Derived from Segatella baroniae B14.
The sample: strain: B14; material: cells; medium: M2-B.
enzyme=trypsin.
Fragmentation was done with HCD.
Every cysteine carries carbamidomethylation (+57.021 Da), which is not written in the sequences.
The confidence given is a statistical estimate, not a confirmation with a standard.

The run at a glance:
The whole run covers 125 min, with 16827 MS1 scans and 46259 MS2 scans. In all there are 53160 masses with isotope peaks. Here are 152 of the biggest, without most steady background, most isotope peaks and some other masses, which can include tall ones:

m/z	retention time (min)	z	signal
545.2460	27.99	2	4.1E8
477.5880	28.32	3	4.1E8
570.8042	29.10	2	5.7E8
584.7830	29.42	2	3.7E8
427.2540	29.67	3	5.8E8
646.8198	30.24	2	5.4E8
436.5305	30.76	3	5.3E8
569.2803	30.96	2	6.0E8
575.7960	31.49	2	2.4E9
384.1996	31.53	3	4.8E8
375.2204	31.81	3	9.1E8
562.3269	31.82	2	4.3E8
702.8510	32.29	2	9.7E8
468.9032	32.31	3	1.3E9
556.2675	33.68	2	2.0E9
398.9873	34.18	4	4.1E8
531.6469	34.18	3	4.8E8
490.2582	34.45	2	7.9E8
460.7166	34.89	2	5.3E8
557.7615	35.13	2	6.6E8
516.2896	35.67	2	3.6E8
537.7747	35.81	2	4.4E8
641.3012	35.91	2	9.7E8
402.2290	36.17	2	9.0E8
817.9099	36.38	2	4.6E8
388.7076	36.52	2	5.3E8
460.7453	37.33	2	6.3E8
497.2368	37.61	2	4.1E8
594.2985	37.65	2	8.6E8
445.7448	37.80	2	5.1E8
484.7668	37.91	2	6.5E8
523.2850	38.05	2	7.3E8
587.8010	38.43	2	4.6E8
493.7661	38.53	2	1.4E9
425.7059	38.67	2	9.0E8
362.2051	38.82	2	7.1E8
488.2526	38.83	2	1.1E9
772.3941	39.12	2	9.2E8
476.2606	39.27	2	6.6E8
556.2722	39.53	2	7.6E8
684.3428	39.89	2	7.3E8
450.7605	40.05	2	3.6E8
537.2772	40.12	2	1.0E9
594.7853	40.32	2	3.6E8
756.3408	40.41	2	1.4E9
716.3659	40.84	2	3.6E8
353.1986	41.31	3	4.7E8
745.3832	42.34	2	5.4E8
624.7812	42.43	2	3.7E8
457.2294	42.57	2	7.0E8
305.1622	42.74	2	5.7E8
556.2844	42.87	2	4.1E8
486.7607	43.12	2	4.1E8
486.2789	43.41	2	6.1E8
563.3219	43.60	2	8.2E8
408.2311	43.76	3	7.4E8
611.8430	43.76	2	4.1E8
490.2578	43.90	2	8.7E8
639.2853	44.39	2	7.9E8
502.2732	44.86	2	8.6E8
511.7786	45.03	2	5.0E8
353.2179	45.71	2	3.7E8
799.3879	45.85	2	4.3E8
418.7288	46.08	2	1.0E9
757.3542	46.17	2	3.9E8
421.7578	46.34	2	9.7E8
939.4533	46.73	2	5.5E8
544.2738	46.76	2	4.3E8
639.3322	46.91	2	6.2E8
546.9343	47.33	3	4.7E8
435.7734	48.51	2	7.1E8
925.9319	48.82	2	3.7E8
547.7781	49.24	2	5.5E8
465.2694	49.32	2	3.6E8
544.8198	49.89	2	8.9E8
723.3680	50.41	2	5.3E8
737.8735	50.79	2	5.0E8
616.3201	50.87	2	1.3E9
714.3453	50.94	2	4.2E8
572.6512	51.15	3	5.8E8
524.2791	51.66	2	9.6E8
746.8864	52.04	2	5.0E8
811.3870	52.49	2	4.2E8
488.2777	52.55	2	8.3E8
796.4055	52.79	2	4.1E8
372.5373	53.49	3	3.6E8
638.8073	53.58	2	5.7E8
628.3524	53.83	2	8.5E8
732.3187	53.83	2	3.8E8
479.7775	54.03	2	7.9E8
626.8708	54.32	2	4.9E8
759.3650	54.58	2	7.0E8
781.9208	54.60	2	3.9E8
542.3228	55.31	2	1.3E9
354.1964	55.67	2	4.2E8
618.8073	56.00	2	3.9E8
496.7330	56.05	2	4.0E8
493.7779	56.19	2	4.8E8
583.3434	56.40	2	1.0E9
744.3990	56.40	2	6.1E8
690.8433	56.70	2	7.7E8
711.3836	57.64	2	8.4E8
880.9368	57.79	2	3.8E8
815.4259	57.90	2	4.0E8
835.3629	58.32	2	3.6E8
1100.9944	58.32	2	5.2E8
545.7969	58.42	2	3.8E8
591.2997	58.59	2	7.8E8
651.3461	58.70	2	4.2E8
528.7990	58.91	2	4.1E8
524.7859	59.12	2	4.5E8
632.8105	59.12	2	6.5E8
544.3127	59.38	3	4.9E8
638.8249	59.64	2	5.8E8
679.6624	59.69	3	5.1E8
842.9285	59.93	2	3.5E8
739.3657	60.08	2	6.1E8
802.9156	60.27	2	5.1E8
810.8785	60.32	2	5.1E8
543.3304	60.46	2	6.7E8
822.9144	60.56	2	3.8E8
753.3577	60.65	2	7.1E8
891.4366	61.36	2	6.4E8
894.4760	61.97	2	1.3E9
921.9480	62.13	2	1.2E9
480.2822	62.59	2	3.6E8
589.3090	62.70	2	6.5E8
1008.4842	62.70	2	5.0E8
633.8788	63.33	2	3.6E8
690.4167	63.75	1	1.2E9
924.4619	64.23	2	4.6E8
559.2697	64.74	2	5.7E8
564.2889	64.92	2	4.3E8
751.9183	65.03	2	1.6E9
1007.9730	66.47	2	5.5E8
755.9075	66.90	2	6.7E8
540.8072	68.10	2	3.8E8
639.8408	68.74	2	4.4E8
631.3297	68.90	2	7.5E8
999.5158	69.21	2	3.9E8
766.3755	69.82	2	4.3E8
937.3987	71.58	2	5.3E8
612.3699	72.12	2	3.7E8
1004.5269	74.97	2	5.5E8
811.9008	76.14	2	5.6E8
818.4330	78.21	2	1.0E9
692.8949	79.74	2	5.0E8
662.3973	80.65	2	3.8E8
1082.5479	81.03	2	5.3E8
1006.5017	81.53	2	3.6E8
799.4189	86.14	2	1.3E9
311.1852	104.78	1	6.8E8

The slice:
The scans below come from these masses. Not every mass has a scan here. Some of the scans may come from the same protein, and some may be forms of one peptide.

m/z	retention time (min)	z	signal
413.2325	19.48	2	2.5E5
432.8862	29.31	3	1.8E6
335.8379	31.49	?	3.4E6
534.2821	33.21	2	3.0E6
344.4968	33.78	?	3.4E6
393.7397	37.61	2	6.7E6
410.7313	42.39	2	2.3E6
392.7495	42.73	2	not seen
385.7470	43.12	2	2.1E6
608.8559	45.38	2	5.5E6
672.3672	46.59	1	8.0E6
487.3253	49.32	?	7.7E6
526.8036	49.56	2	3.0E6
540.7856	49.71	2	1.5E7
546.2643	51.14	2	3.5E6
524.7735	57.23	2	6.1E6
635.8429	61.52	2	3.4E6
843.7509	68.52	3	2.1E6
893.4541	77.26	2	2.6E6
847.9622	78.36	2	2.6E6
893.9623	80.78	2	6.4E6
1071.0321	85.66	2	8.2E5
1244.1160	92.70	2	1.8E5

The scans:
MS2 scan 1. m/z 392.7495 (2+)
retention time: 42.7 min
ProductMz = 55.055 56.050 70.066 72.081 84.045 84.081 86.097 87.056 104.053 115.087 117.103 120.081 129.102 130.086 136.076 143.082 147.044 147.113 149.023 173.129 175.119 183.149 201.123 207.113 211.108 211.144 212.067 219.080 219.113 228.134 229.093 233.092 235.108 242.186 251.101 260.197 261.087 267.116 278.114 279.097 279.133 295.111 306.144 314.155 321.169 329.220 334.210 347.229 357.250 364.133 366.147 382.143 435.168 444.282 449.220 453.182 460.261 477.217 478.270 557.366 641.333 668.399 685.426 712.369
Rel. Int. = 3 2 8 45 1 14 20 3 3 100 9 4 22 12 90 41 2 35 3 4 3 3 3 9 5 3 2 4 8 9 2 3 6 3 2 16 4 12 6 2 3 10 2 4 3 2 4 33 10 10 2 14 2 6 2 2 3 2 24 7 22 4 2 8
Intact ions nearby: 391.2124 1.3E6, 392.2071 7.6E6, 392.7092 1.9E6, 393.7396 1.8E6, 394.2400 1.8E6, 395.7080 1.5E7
Peptide matches:
1. NIIPSIK - 0.98
Source protein: Putative oxaloacetate decarboxylase (PBR_1818, D8DUR7, Segatella baroniae)
Assigned peaks: 147.113 is y1, 260.197 is y2, 347.229 is y3, 444.282 is y4, 557.366 is y5, 228.134 is b2, 129.102 is y1-H2O, 130.086 is y1-NH3, 242.186 is y2-H2O, 329.220 is y3-H2O, 211.108 is b2-NH3, 87.056 is a1, 70.066 is immonium P, 84.081 is immonium K-NH3, 86.097 is immonium L/I
Looks chimeric with: AAYMSLK, 2+, precursor 392.21. Ions: 143.082 is b2, 306.144 is b3, 478.270 is y4, 641.333 is y5, 712.369 is y6

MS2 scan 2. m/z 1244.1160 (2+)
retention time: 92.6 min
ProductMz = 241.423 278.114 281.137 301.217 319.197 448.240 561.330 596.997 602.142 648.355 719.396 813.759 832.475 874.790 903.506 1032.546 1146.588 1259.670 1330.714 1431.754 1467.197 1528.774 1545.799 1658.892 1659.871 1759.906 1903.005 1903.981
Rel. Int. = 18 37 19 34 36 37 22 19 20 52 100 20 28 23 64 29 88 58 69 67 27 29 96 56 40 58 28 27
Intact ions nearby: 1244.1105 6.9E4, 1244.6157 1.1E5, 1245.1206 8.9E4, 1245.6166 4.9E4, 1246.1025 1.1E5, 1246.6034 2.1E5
Peptide matches:
1. THM[Oxidation]LDRGLN[Deamidated]ALRMYPVPDDVR as its M+1 isotope - 0.40
Source protein: Putative oxaloacetate decarboxylase (PBR_1818, D8DUR7, Segatella baroniae), if the peptide is right
Assigned peaks: 1431.754 is y12, 1659.871 is y14, 1528.774 is y13-H2O

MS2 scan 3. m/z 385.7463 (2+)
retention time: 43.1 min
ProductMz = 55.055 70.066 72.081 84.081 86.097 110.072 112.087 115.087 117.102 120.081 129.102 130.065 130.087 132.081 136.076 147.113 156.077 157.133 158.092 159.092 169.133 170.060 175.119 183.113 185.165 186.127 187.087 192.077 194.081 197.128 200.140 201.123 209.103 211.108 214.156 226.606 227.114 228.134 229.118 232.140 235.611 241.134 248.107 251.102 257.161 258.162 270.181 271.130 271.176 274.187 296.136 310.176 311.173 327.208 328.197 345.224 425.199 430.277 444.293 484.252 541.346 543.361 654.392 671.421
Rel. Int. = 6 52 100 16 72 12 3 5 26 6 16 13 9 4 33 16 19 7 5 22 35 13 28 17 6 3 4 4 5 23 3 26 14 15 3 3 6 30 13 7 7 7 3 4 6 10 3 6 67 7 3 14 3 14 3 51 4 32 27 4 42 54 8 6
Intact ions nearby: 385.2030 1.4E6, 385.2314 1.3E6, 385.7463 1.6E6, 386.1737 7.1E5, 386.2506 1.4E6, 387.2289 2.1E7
Peptide matches:
1. VQIGVVR - 0.99
Source protein: Carboxyl-protease (ctp, D8DTB7, Segatella baroniae)
Assigned peaks: 175.119 is y1, 274.187 is y2, 430.277 is y4, 543.361 is y5, 671.421 is y6, 228.134 is b2, 158.092 is y1-NH3, 257.161 is y2-NH3, 654.392 is y6-NH3, 211.108 is b2-NH3, 200.140 is a2, 270.181 is internal IGV, 72.081 is immonium V, 86.097 is immonium L/I, 112.087 is immonium R-NH3

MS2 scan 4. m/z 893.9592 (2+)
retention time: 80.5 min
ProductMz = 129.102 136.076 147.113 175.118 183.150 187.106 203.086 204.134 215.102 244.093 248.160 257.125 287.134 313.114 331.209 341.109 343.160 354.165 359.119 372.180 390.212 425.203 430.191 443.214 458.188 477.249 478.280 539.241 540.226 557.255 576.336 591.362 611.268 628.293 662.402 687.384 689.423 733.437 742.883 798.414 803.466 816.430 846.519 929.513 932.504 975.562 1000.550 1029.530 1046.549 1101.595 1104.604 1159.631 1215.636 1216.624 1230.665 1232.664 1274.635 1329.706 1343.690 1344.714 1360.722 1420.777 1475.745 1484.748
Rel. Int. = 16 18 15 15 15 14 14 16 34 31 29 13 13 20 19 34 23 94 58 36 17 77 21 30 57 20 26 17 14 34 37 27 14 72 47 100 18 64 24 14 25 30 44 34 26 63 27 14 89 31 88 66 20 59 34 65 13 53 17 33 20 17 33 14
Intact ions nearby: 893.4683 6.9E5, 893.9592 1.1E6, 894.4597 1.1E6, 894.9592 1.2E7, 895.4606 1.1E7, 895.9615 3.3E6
Peptide matches:
1. N[Deamidated]GADVIDTAIEPLSWGK - 0.90
Source protein: Putative oxaloacetate decarboxylase (PBR_1818, D8DUR7, Segatella baroniae)
Assigned peaks: 147.113 is y1, 204.134 is y2, 390.212 is y3, 477.249 is y4, 687.384 is y6, 816.430 is y7, 929.513 is y8, 1000.550 is y9, 1101.595 is y10, 1216.624 is y11, 1329.706 is y12, 244.093 is b3, 359.119 is b4, 458.188 is b5, 129.102 is y1-H2O, 187.106 is y2-NH3, 798.414 is y7-H2O, 341.109 is b4-H2O, 430.191 is a5, 343.160 is internal GADV, 443.214 is internal DVID

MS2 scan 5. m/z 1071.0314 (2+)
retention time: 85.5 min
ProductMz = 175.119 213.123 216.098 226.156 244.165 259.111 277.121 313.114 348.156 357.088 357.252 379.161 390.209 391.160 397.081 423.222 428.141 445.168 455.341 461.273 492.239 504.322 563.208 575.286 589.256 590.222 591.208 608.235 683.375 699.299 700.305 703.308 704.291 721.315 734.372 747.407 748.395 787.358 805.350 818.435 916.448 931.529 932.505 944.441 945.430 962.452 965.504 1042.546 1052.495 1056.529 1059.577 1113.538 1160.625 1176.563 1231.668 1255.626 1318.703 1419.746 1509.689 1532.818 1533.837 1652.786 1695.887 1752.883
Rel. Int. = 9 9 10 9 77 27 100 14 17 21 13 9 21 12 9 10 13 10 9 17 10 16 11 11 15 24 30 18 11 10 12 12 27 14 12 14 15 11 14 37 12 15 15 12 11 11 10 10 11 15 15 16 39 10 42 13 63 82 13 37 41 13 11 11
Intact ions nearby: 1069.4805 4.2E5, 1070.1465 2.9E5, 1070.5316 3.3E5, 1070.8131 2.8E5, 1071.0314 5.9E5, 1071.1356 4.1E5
Peptide matches:
1. DNTGGYLTSATQIANEFLPK as its M+1 isotope - 0.99
Source protein: Carboxyl-protease (ctp, D8DTB7, Segatella baroniae)
Assigned peaks: 244.165 is y2, 357.252 is y3, 504.322 is y4, 747.407 is y6, 818.435 is y7, 931.529 is y8, 1059.577 is y9, 1160.625 is y10, 1231.668 is y11, 1318.703 is y12, 1419.746 is y13, 1532.818 is y14, 1695.887 is y15, 1752.883 is y16, 445.168 is b5, 608.235 is b6, 721.315 is b7, 226.156 is y2-H2O, 1042.546 is y9-NH3, 313.114 is b3-H2O, 428.141 is b5-NH3, 590.222 is b6-H2O, 591.208 is b6-NH3, 703.308 is b7-H2O, 704.291 is b7-NH3, 805.350 is b8-NH3, 216.098 is internal NT, 379.161 is internal TGGY, 391.160 is internal NEF

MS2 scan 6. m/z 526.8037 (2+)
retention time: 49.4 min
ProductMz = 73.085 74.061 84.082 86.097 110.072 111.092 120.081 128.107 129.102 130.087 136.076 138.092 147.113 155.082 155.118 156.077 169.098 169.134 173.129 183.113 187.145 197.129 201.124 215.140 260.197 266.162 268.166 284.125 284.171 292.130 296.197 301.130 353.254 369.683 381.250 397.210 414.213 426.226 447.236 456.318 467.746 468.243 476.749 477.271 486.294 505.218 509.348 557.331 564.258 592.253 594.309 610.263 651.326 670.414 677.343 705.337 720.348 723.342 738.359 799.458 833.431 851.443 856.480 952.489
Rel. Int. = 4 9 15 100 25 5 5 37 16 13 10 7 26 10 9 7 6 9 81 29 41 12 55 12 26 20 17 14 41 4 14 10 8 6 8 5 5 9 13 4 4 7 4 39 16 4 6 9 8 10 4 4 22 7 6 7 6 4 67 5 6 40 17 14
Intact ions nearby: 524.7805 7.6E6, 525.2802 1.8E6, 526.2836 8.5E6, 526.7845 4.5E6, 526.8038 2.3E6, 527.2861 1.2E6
Peptide matches:
1. VPGEIAPEIK - 0.99
Source protein: Putative oxaloacetate decarboxylase (PBR_1818, D8DUR7, Segatella baroniae)
Assigned peaks: 147.113 is y1, 260.197 is y2, 486.294 is y4, 557.331 is y5, 670.414 is y6, 799.458 is y7, 856.480 is y8, 477.271 is y9++, 197.129 is b2, 129.102 is y1-H2O, 130.087 is y1-NH3, 169.134 is a2, 284.125 is internal PGE, 397.210 is internal PGEI, 468.243 is internal PGEIA, 84.082 is immonium K-NH3, 86.097 is immonium L/I
Looks chimeric with: VTLSGFYHK, 2+, precursor 526.28. Ions: 201.124 is b2, 284.171 is y2, 447.236 is y3, 594.309 is y4, 651.326 is y5, 738.359 is y6, 851.443 is y7, 952.489 is y8

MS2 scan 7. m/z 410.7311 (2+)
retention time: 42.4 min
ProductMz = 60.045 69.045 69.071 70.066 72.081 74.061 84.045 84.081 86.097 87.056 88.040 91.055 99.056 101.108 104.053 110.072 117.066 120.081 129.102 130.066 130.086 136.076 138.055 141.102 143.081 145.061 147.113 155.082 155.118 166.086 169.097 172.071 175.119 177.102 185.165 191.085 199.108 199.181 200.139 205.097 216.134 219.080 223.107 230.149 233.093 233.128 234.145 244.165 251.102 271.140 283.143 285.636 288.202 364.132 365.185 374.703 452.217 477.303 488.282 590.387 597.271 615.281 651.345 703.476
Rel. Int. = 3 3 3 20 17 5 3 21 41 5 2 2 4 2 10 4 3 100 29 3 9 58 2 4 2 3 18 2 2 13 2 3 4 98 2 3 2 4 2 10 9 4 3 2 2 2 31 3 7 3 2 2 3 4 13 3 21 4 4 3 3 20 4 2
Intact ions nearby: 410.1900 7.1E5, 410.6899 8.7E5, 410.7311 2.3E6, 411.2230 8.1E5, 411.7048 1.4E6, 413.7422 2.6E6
Peptide matches: no peptide assigned

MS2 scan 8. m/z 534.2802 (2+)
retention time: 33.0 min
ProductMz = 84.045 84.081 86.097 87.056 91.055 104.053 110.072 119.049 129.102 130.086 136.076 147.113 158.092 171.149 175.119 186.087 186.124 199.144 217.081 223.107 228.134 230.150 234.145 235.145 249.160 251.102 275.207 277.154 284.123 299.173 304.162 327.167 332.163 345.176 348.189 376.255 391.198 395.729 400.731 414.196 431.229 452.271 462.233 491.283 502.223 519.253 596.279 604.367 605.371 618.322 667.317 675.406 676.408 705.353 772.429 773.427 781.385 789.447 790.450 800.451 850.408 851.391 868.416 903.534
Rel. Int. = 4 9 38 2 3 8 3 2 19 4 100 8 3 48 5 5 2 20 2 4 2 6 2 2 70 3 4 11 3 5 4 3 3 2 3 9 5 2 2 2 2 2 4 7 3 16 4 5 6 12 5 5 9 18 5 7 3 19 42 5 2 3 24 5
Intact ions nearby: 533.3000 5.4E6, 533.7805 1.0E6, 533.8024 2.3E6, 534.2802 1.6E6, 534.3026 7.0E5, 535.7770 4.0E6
Peptide matches:
1. VVYSVGNNSK as its M+1 isotope - 0.90
Source protein: Alpha-2-macroglobulin family N-region (PBR_0909, D8DVA9, Segatella baroniae)
Assigned peaks: 147.113 is y1, 234.145 is y2, 348.189 is y3, 462.233 is y4, 519.253 is y5, 618.322 is y6, 705.353 is y7, 868.416 is y8, 199.144 is b2, 129.102 is y1-H2O, 130.086 is y1-NH3, 502.223 is y5-NH3, 850.408 is y8-H2O, 851.391 is y8-NH3, 431.229 is b4-H2O, 171.149 is a2, 223.107 is internal YS-CO, 251.102 is internal YS, 84.081 is immonium K-NH3, 87.056 is immonium N, 136.076 is immonium Y
Looks chimeric with: YINAIDTKK, 2+, precursor 533.30. Ions: 275.207 is y2, 277.154 is b2, 376.255 is y3, 391.198 is b3, 491.283 is y4, 604.367 is y5, 675.406 is y6, 789.447 is y7

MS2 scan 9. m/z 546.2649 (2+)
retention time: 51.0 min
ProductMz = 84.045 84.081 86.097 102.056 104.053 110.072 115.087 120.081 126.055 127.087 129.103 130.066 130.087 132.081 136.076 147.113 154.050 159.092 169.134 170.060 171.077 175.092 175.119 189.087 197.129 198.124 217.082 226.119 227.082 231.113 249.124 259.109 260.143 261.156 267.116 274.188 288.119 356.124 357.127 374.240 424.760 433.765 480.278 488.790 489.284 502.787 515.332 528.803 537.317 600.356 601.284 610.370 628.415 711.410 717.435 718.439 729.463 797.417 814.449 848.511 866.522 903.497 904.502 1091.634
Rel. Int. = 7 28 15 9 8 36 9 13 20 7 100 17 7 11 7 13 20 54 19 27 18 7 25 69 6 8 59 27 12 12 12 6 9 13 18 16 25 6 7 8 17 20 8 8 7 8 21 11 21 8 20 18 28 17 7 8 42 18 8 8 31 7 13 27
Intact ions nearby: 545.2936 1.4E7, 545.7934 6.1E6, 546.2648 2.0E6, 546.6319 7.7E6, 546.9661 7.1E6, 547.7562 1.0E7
Peptide matches:
1. MYPVPDDVR - 0.60
Source protein: Putative oxaloacetate decarboxylase (PBR_1818, D8DUR7, Segatella baroniae), if the peptide is right
Assigned peaks: 175.119 is y1, 274.188 is y2, 601.284 is y5, 797.417 is y7, 267.116 is a2, 104.053 is immonium M, 136.076 is immonium Y

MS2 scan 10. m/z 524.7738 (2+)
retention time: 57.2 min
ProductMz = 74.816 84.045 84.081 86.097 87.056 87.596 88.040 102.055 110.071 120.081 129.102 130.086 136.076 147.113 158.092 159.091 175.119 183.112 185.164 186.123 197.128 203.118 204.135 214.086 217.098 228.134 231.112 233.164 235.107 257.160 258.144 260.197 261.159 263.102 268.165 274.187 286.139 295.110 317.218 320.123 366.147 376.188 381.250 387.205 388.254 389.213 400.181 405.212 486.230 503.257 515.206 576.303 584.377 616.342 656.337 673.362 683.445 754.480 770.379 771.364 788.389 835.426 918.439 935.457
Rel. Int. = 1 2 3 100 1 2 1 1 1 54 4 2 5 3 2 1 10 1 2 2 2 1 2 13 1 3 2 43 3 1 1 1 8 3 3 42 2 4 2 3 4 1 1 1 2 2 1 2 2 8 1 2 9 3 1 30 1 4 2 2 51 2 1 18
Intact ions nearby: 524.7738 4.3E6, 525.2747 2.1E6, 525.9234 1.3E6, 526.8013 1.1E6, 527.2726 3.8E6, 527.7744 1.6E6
Peptide matches:
1. IFDGLNDVR - 0.99
Source protein: Putative oxaloacetate decarboxylase (PBR_1818, D8DUR7, Segatella baroniae)
Assigned peaks: 175.119 is y1, 274.187 is y2, 389.213 is y3, 503.257 is y4, 616.342 is y5, 673.362 is y6, 788.389 is y7, 935.457 is y8, 261.159 is b2, 376.188 is b3, 158.092 is y1-NH3, 257.160 is y2-NH3, 486.230 is y4-NH3, 656.337 is y6-NH3, 770.379 is y7-H2O, 771.364 is y7-NH3, 233.164 is a2, 228.134 is internal LN, 235.107 is internal FD-CO, 263.102 is internal FD, 286.139 is internal DGL, 320.123 is internal FDG, 400.181 is internal DGLN, 86.097 is immonium L/I, 87.056 is immonium N, 88.040 is immonium D, 120.081 is immonium F

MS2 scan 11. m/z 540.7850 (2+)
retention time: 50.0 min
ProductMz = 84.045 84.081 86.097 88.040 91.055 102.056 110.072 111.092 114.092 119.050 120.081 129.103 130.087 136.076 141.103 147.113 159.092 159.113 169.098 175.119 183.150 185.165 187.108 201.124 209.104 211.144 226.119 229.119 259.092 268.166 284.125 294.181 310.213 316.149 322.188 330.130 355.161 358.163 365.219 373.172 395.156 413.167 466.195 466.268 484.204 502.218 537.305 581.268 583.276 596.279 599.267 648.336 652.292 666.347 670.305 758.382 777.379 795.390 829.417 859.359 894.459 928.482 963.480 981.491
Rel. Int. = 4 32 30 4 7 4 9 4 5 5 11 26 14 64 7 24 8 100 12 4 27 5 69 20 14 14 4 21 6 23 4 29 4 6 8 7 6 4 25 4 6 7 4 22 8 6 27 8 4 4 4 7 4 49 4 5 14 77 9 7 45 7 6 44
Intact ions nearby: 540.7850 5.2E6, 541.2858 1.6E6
Peptide matches:
1. VSVEEATAFK - 0.90
Source protein: Putative oxaloacetate decarboxylase (PBR_1818, D8DUR7, Segatella baroniae)
Assigned peaks: 147.113 is y1, 294.181 is y2, 365.219 is y3, 466.268 is y4, 537.305 is y5, 666.347 is y6, 795.390 is y7, 894.459 is y8, 981.491 is y9, 187.108 is b2, 129.103 is y1-H2O, 130.087 is y1-NH3, 648.336 is y6-H2O, 777.379 is y7-H2O, 963.480 is y9-H2O, 169.098 is b2-H2O, 268.166 is b3-H2O, 159.113 is a2, 201.124 is internal VE-CO, 229.119 is internal VE, 259.092 is internal EE, 316.149 is internal SVE, 330.130 is internal EEA, 358.163 is internal VEE, 373.172 is internal EATA, 84.045 is immonium E-H2O, 84.081 is immonium K-NH3, 102.056 is immonium E, 120.081 is immonium F

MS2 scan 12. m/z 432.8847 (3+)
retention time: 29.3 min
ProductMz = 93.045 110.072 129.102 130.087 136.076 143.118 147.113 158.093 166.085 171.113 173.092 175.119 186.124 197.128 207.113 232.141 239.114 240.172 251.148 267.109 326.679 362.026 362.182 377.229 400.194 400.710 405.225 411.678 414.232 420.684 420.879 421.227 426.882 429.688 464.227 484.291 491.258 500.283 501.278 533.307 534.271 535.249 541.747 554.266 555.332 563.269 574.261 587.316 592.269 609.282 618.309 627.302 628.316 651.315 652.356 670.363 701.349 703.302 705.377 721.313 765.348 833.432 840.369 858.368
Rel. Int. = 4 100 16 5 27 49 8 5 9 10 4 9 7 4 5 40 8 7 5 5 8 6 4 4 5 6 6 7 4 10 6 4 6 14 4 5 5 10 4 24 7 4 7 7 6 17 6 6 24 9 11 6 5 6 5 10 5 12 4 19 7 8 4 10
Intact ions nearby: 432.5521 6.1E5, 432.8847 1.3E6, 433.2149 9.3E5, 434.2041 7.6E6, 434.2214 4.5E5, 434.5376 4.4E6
Peptide matches:
1. HTGPAYHTSIGR - 0.99
Source protein: Carboxyl-protease (ctp, D8DTB7, Segatella baroniae)
Assigned peaks: 175.119 is y1, 232.141 is y2, 533.307 is y5, 670.363 is y6, 833.432 is y7, 239.114 is b2, 464.227 is b5, 158.093 is y1-NH3, 652.356 is y6-H2O, 326.679 is y6-H2O++, 609.282 is b6-H2O, 426.882 is parent-H2O+++, 110.072 is immonium H, 136.076 is immonium Y

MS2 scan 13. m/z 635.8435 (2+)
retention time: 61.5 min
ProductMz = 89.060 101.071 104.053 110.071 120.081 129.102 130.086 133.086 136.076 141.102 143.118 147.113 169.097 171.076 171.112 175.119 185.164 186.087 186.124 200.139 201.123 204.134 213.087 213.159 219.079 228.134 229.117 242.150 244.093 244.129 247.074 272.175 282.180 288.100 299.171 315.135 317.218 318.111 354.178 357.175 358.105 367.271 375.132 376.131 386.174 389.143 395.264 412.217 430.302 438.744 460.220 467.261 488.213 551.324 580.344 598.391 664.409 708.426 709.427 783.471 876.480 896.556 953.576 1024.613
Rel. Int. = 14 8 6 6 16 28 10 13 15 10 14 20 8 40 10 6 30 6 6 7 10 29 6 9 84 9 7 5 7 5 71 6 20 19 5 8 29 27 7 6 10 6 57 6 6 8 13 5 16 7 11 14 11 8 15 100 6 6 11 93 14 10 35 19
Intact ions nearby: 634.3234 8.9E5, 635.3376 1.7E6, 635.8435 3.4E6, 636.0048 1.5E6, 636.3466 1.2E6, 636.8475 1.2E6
Peptide matches:
1. DMAGIGQPALLGK - 0.99
Source protein: Putative oxaloacetate decarboxylase (PBR_1818, D8DUR7, Segatella baroniae)
Assigned peaks: 147.113 is y1, 204.134 is y2, 317.218 is y3, 430.302 is y4, 598.391 is y6, 783.471 is y8, 896.556 is y9, 953.576 is y10, 1024.613 is y11, 247.074 is b2, 318.111 is b3, 375.132 is b4, 488.213 is b5, 129.102 is y1-H2O, 130.086 is y1-NH3, 186.124 is y2-H2O, 709.427 is y7-NH3, 219.079 is a2, 460.220 is a5, 141.102 is internal PA-CO, 143.118 is internal GI-CO, 169.097 is internal PA, 171.112 is internal GI, 186.087 is internal GQ, 228.134 is internal GIG, 242.150 is internal AGI, 282.180 is internal PAL, 299.171 is internal IGQ, 354.178 is internal GQPA, 395.264 is internal PALL, 101.071 is immonium Q, 104.053 is immonium M

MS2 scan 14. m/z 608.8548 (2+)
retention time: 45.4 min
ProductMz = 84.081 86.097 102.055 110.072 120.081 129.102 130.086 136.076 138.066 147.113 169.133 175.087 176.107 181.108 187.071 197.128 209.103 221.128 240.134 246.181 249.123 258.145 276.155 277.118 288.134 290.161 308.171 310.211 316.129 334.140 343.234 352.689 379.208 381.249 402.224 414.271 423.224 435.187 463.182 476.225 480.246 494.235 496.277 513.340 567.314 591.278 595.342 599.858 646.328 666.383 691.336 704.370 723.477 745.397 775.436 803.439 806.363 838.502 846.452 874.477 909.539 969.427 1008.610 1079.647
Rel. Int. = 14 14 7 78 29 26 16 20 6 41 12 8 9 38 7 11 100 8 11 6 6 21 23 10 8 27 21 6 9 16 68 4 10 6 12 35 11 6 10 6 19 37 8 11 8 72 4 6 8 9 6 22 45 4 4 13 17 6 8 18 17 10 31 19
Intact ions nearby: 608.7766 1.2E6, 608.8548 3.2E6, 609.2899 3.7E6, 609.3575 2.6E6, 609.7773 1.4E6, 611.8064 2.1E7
Peptide matches:
1. HAVADPIVAPVK - 0.99
Source protein: Putative oxaloacetate decarboxylase (PBR_1818, D8DUR7, Segatella baroniae)
Assigned peaks: 147.113 is y1, 246.181 is y2, 343.234 is y3, 414.271 is y4, 513.340 is y5, 723.477 is y7, 838.502 is y8, 909.539 is y9, 1008.610 is y10, 1079.647 is y11, 209.103 is b2, 308.171 is b3, 379.208 is b4, 494.235 is b5, 704.370 is b7, 352.689 is b7++, 803.439 is b8, 402.224 is b8++, 874.477 is b9, 129.102 is y1-H2O, 130.086 is y1-NH3, 290.161 is b3-H2O, 476.225 is b5-H2O, 181.108 is a2, 169.133 is internal PV-CO, 187.071 is internal AD, 197.128 is internal PV, 310.211 is internal PIV, 381.249 is internal PIVA, 84.081 is immonium K-NH3, 86.097 is immonium L/I, 110.072 is immonium H

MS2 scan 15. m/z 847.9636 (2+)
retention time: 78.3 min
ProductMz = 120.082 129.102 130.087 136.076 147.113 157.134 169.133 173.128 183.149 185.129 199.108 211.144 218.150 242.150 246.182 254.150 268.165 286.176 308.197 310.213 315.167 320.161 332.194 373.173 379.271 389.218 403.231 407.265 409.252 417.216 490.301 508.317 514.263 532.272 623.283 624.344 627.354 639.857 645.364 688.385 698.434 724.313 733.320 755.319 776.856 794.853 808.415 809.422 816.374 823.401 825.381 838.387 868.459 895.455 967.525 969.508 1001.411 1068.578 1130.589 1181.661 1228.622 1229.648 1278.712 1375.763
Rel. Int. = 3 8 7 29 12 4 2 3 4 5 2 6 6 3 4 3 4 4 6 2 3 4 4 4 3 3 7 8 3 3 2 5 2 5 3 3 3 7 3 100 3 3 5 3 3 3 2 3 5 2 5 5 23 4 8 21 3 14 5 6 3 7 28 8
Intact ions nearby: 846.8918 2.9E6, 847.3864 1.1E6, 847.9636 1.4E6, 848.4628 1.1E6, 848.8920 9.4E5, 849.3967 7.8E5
Peptide matches:
1. VGYPPLVTPFSQYVK - 0.99
Source protein: Putative oxaloacetate decarboxylase (PBR_1818, D8DUR7, Segatella baroniae)
Assigned peaks: 147.113 is y1, 246.182 is y2, 409.252 is y3, 624.344 is y5, 868.459 is y7, 969.508 is y8, 1068.578 is y9, 1181.661 is y10, 1278.712 is y11, 639.857 is y11++, 1375.763 is y12, 688.385 is y12++, 320.161 is b3, 417.216 is b4, 514.263 is b5, 627.354 is b6, 130.087 is y1-NH3, 129.102 is a2, 389.218 is a4, 183.149 is internal PL-CO, 199.108 is internal TP, 211.144 is internal PL, 308.197 is internal PPL, 310.213 is internal PLV, 407.265 is internal PPLV, 508.317 is internal PPLVT, 623.283 is internal PFSQY, 120.082 is immonium F, 136.076 is immonium Y

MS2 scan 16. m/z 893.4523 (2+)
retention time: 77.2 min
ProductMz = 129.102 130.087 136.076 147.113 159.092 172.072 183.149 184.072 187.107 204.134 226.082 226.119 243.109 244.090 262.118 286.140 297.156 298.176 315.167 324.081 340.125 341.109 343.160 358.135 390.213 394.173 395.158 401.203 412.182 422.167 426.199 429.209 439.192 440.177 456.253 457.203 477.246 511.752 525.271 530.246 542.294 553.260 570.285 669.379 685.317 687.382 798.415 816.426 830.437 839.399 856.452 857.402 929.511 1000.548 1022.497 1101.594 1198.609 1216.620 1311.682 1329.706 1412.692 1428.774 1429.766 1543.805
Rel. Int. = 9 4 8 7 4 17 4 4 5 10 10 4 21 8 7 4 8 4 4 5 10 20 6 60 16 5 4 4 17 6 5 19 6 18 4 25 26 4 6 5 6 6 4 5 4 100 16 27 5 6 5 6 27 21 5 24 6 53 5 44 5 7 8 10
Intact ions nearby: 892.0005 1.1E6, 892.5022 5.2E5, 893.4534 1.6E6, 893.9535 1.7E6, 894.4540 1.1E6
Relative to scan 4, this peptide measures about 1.01 Da lighter. Shared peaks include scan 4's y4, y6, y7, y8, y9, y10, y11 and y12.
Peptide matches:
1. NGADVIDTAIEPLSWGK - 0.99
Source protein: Putative oxaloacetate decarboxylase (PBR_1818, D8DUR7, Segatella baroniae)
Assigned peaks: 147.113 is y1, 204.134 is y2, 390.213 is y3, 477.246 is y4, 687.382 is y6, 816.426 is y7, 929.511 is y8, 1000.548 is y9, 1101.594 is y10, 1216.620 is y11, 1329.706 is y12, 1428.774 is y13, 1543.805 is y14, 172.072 is b2, 243.109 is b3, 358.135 is b4, 457.203 is b5, 570.285 is b6, 685.317 is b7, 857.402 is b9, 129.102 is y1-H2O, 130.087 is y1-NH3, 187.107 is y2-NH3, 669.379 is y6-H2O, 798.415 is y7-H2O, 456.253 is y8-H2O++, 542.294 is y10-H2O++, 1198.609 is y11-H2O, 226.082 is b3-NH3, 340.125 is b4-H2O, 341.109 is b4-NH3, 439.192 is b5-H2O, 440.177 is b5-NH3, 553.260 is b6-NH3, 429.209 is a5, 244.090 is internal GAD, 286.140 is internal ADV, 298.176 is internal PLS, 343.160 is internal GADV, 401.203 is internal IDTA, 159.092 is immonium W, 1429.766 is y13 M+1

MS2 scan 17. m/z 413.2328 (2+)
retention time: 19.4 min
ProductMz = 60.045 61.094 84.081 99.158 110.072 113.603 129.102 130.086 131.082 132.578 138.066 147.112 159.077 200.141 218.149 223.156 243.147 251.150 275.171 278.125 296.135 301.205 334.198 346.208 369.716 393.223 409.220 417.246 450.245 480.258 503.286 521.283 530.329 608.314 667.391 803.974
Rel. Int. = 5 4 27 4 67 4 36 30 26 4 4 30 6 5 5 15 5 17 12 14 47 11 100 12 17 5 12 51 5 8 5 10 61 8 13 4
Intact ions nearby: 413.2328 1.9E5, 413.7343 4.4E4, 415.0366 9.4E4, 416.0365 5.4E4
Peptide matches: not identified

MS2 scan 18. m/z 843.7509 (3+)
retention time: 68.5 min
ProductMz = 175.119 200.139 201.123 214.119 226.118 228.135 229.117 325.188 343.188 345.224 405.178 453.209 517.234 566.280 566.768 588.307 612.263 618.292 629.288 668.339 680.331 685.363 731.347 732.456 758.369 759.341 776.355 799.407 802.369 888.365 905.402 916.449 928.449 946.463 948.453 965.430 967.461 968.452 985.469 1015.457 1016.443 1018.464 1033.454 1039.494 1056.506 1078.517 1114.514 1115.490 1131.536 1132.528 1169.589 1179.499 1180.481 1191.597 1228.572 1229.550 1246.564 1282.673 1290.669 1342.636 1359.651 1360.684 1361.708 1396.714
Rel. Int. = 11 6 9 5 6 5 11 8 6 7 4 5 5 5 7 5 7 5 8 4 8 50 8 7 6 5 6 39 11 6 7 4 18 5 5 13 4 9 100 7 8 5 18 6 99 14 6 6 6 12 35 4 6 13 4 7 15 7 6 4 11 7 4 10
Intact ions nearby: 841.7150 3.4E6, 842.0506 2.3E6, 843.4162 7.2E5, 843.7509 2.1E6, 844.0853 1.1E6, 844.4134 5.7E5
Peptide matches:
1. VETNGGAFEQVNLLAGENPNEAVR as its M+1 isotope - 0.99
Source protein: Putative oxaloacetate decarboxylase (PBR_1818, D8DUR7, Segatella baroniae)
Assigned peaks: 175.119 is y1, 345.224 is y3, 588.307 is y5, 685.363 is y6, 343.188 is y6++, 799.407 is y7, 928.449 is y8, 985.469 is y9, 1056.506 is y10, 1169.589 is y11, 1282.673 is y12, 1396.714 is y13, 229.117 is b2, 629.288 is b7, 776.355 is b8, 905.402 is b9, 1033.454 is b10, 1132.528 is b11, 1246.564 is b12, 1359.651 is b13, 668.339 is y6-NH3, 967.461 is y9-H2O, 968.452 is y9-NH3, 612.263 is b7-NH3, 888.365 is b9-NH3, 1015.457 is b10-H2O, 1114.514 is b11-H2O, 1115.490 is b11-NH3, 1229.550 is b12-NH3, 1342.636 is b13-NH3, 201.123 is a2, 200.139 is internal QV-CO, 214.119 is internal VN, 228.135 is internal QV, 405.178 is internal FEQ

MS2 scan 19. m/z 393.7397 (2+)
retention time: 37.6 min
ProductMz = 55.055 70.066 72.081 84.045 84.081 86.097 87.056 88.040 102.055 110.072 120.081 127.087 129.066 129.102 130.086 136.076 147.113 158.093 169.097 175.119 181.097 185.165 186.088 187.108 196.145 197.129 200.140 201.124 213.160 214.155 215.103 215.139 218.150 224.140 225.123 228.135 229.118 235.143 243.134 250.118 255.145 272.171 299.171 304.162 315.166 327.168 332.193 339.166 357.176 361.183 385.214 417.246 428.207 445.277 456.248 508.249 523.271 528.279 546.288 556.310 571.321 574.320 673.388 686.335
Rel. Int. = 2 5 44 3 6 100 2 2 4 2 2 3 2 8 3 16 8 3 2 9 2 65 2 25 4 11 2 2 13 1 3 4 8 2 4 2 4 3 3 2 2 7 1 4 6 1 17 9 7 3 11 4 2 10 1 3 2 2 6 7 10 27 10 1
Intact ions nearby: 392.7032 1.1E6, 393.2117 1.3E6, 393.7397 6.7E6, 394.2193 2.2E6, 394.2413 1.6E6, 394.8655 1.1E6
Peptide matches:
1. LVEINAK - 0.99
Source protein: Putative oxaloacetate decarboxylase (PBR_1818, D8DUR7, Segatella baroniae)
Assigned peaks: 147.113 is y1, 218.150 is y2, 332.193 is y3, 445.277 is y4, 574.320 is y5, 673.388 is y6, 213.160 is b2, 129.102 is y1-H2O, 130.086 is y1-NH3, 200.140 is y2-H2O, 201.124 is y2-NH3, 315.166 is y3-NH3, 556.310 is y5-H2O, 185.165 is a2, 158.093 is internal NA-CO, 186.088 is internal NA, 215.139 is internal EI-CO, 225.123 is internal EI-H2O, 228.135 is internal IN, 229.118 is internal VE, 243.134 is internal EI, 299.171 is internal INA, 339.166 is internal EIN-H2O, 357.176 is internal EIN, 456.248 is internal VEIN, 72.081 is immonium V, 84.045 is immonium E-H2O, 84.081 is immonium K-NH3, 86.097 is immonium L/I, 87.056 is immonium N, 102.055 is immonium E

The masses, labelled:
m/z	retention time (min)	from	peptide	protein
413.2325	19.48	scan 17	unassigned	-
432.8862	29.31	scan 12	HTGPAYHTSIGR	ctp
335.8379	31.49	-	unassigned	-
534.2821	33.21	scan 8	VVYSVGNNSK as its M+1 isotope	Alpha-2-macroglobulin family N-region (D8DVA9)
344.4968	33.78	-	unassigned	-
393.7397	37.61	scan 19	LVEINAK	Putative oxaloacetate decarboxylase (D8DUR7)
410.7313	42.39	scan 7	unassigned	-
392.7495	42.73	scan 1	NIIPSIK	Putative oxaloacetate decarboxylase (D8DUR7)
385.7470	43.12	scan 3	VQIGVVR	ctp
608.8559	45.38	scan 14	HAVADPIVAPVK	Putative oxaloacetate decarboxylase (D8DUR7)
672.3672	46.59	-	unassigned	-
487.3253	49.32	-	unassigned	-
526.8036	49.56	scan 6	VPGEIAPEIK	Putative oxaloacetate decarboxylase (D8DUR7)
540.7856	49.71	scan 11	VSVEEATAFK	Putative oxaloacetate decarboxylase (D8DUR7)
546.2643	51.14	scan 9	MYPVPDDVR (uncertain)	Putative oxaloacetate decarboxylase (D8DUR7), if the peptide is right
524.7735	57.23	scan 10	IFDGLNDVR	Putative oxaloacetate decarboxylase (D8DUR7)
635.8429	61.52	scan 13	DMAGIGQPALLGK	Putative oxaloacetate decarboxylase (D8DUR7)
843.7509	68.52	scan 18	VETNGGAFEQVNLLAGENPNEAVR as its M+1 isotope	Putative oxaloacetate decarboxylase (D8DUR7)
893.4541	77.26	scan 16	NGADVIDTAIEPLSWGK	Putative oxaloacetate decarboxylase (D8DUR7)
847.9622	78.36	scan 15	VGYPPLVTPFSQYVK	Putative oxaloacetate decarboxylase (D8DUR7)
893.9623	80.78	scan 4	N[Deamidated]GADVIDTAIEPLSWGK	Putative oxaloacetate decarboxylase (D8DUR7)
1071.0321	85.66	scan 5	DNTGGYLTSATQIANEFLPK as its M+1 isotope	ctp
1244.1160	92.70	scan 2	THM[Oxidation]LDRGLN[Deamidated]ALRMYPVPDDVR as its M+1 isotope (only a guess)	Putative oxaloacetate decarboxylase (D8DUR7), if the peptide is right

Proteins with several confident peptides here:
- Scans 1, 4, 6, 10, 11, 13, 14, 15, 16, 18 and 19: 10 peptides of Putative oxaloacetate decarboxylase (PBR_1818, D8DUR7, Segatella baroniae). These scans cover residues 44-67, 117-132, 177-189, 224-240, 353-367, 402-411, 493-514 and 566-572 of its 592 residues. Scans 2 and 9 may belong here too.
- Scans 3, 5 and 12: 3 peptides of Carboxyl-protease (ctp, D8DTB7, Segatella baroniae). These scans cover residues 155-161, 229-248 and 376-387 of its 544 residues.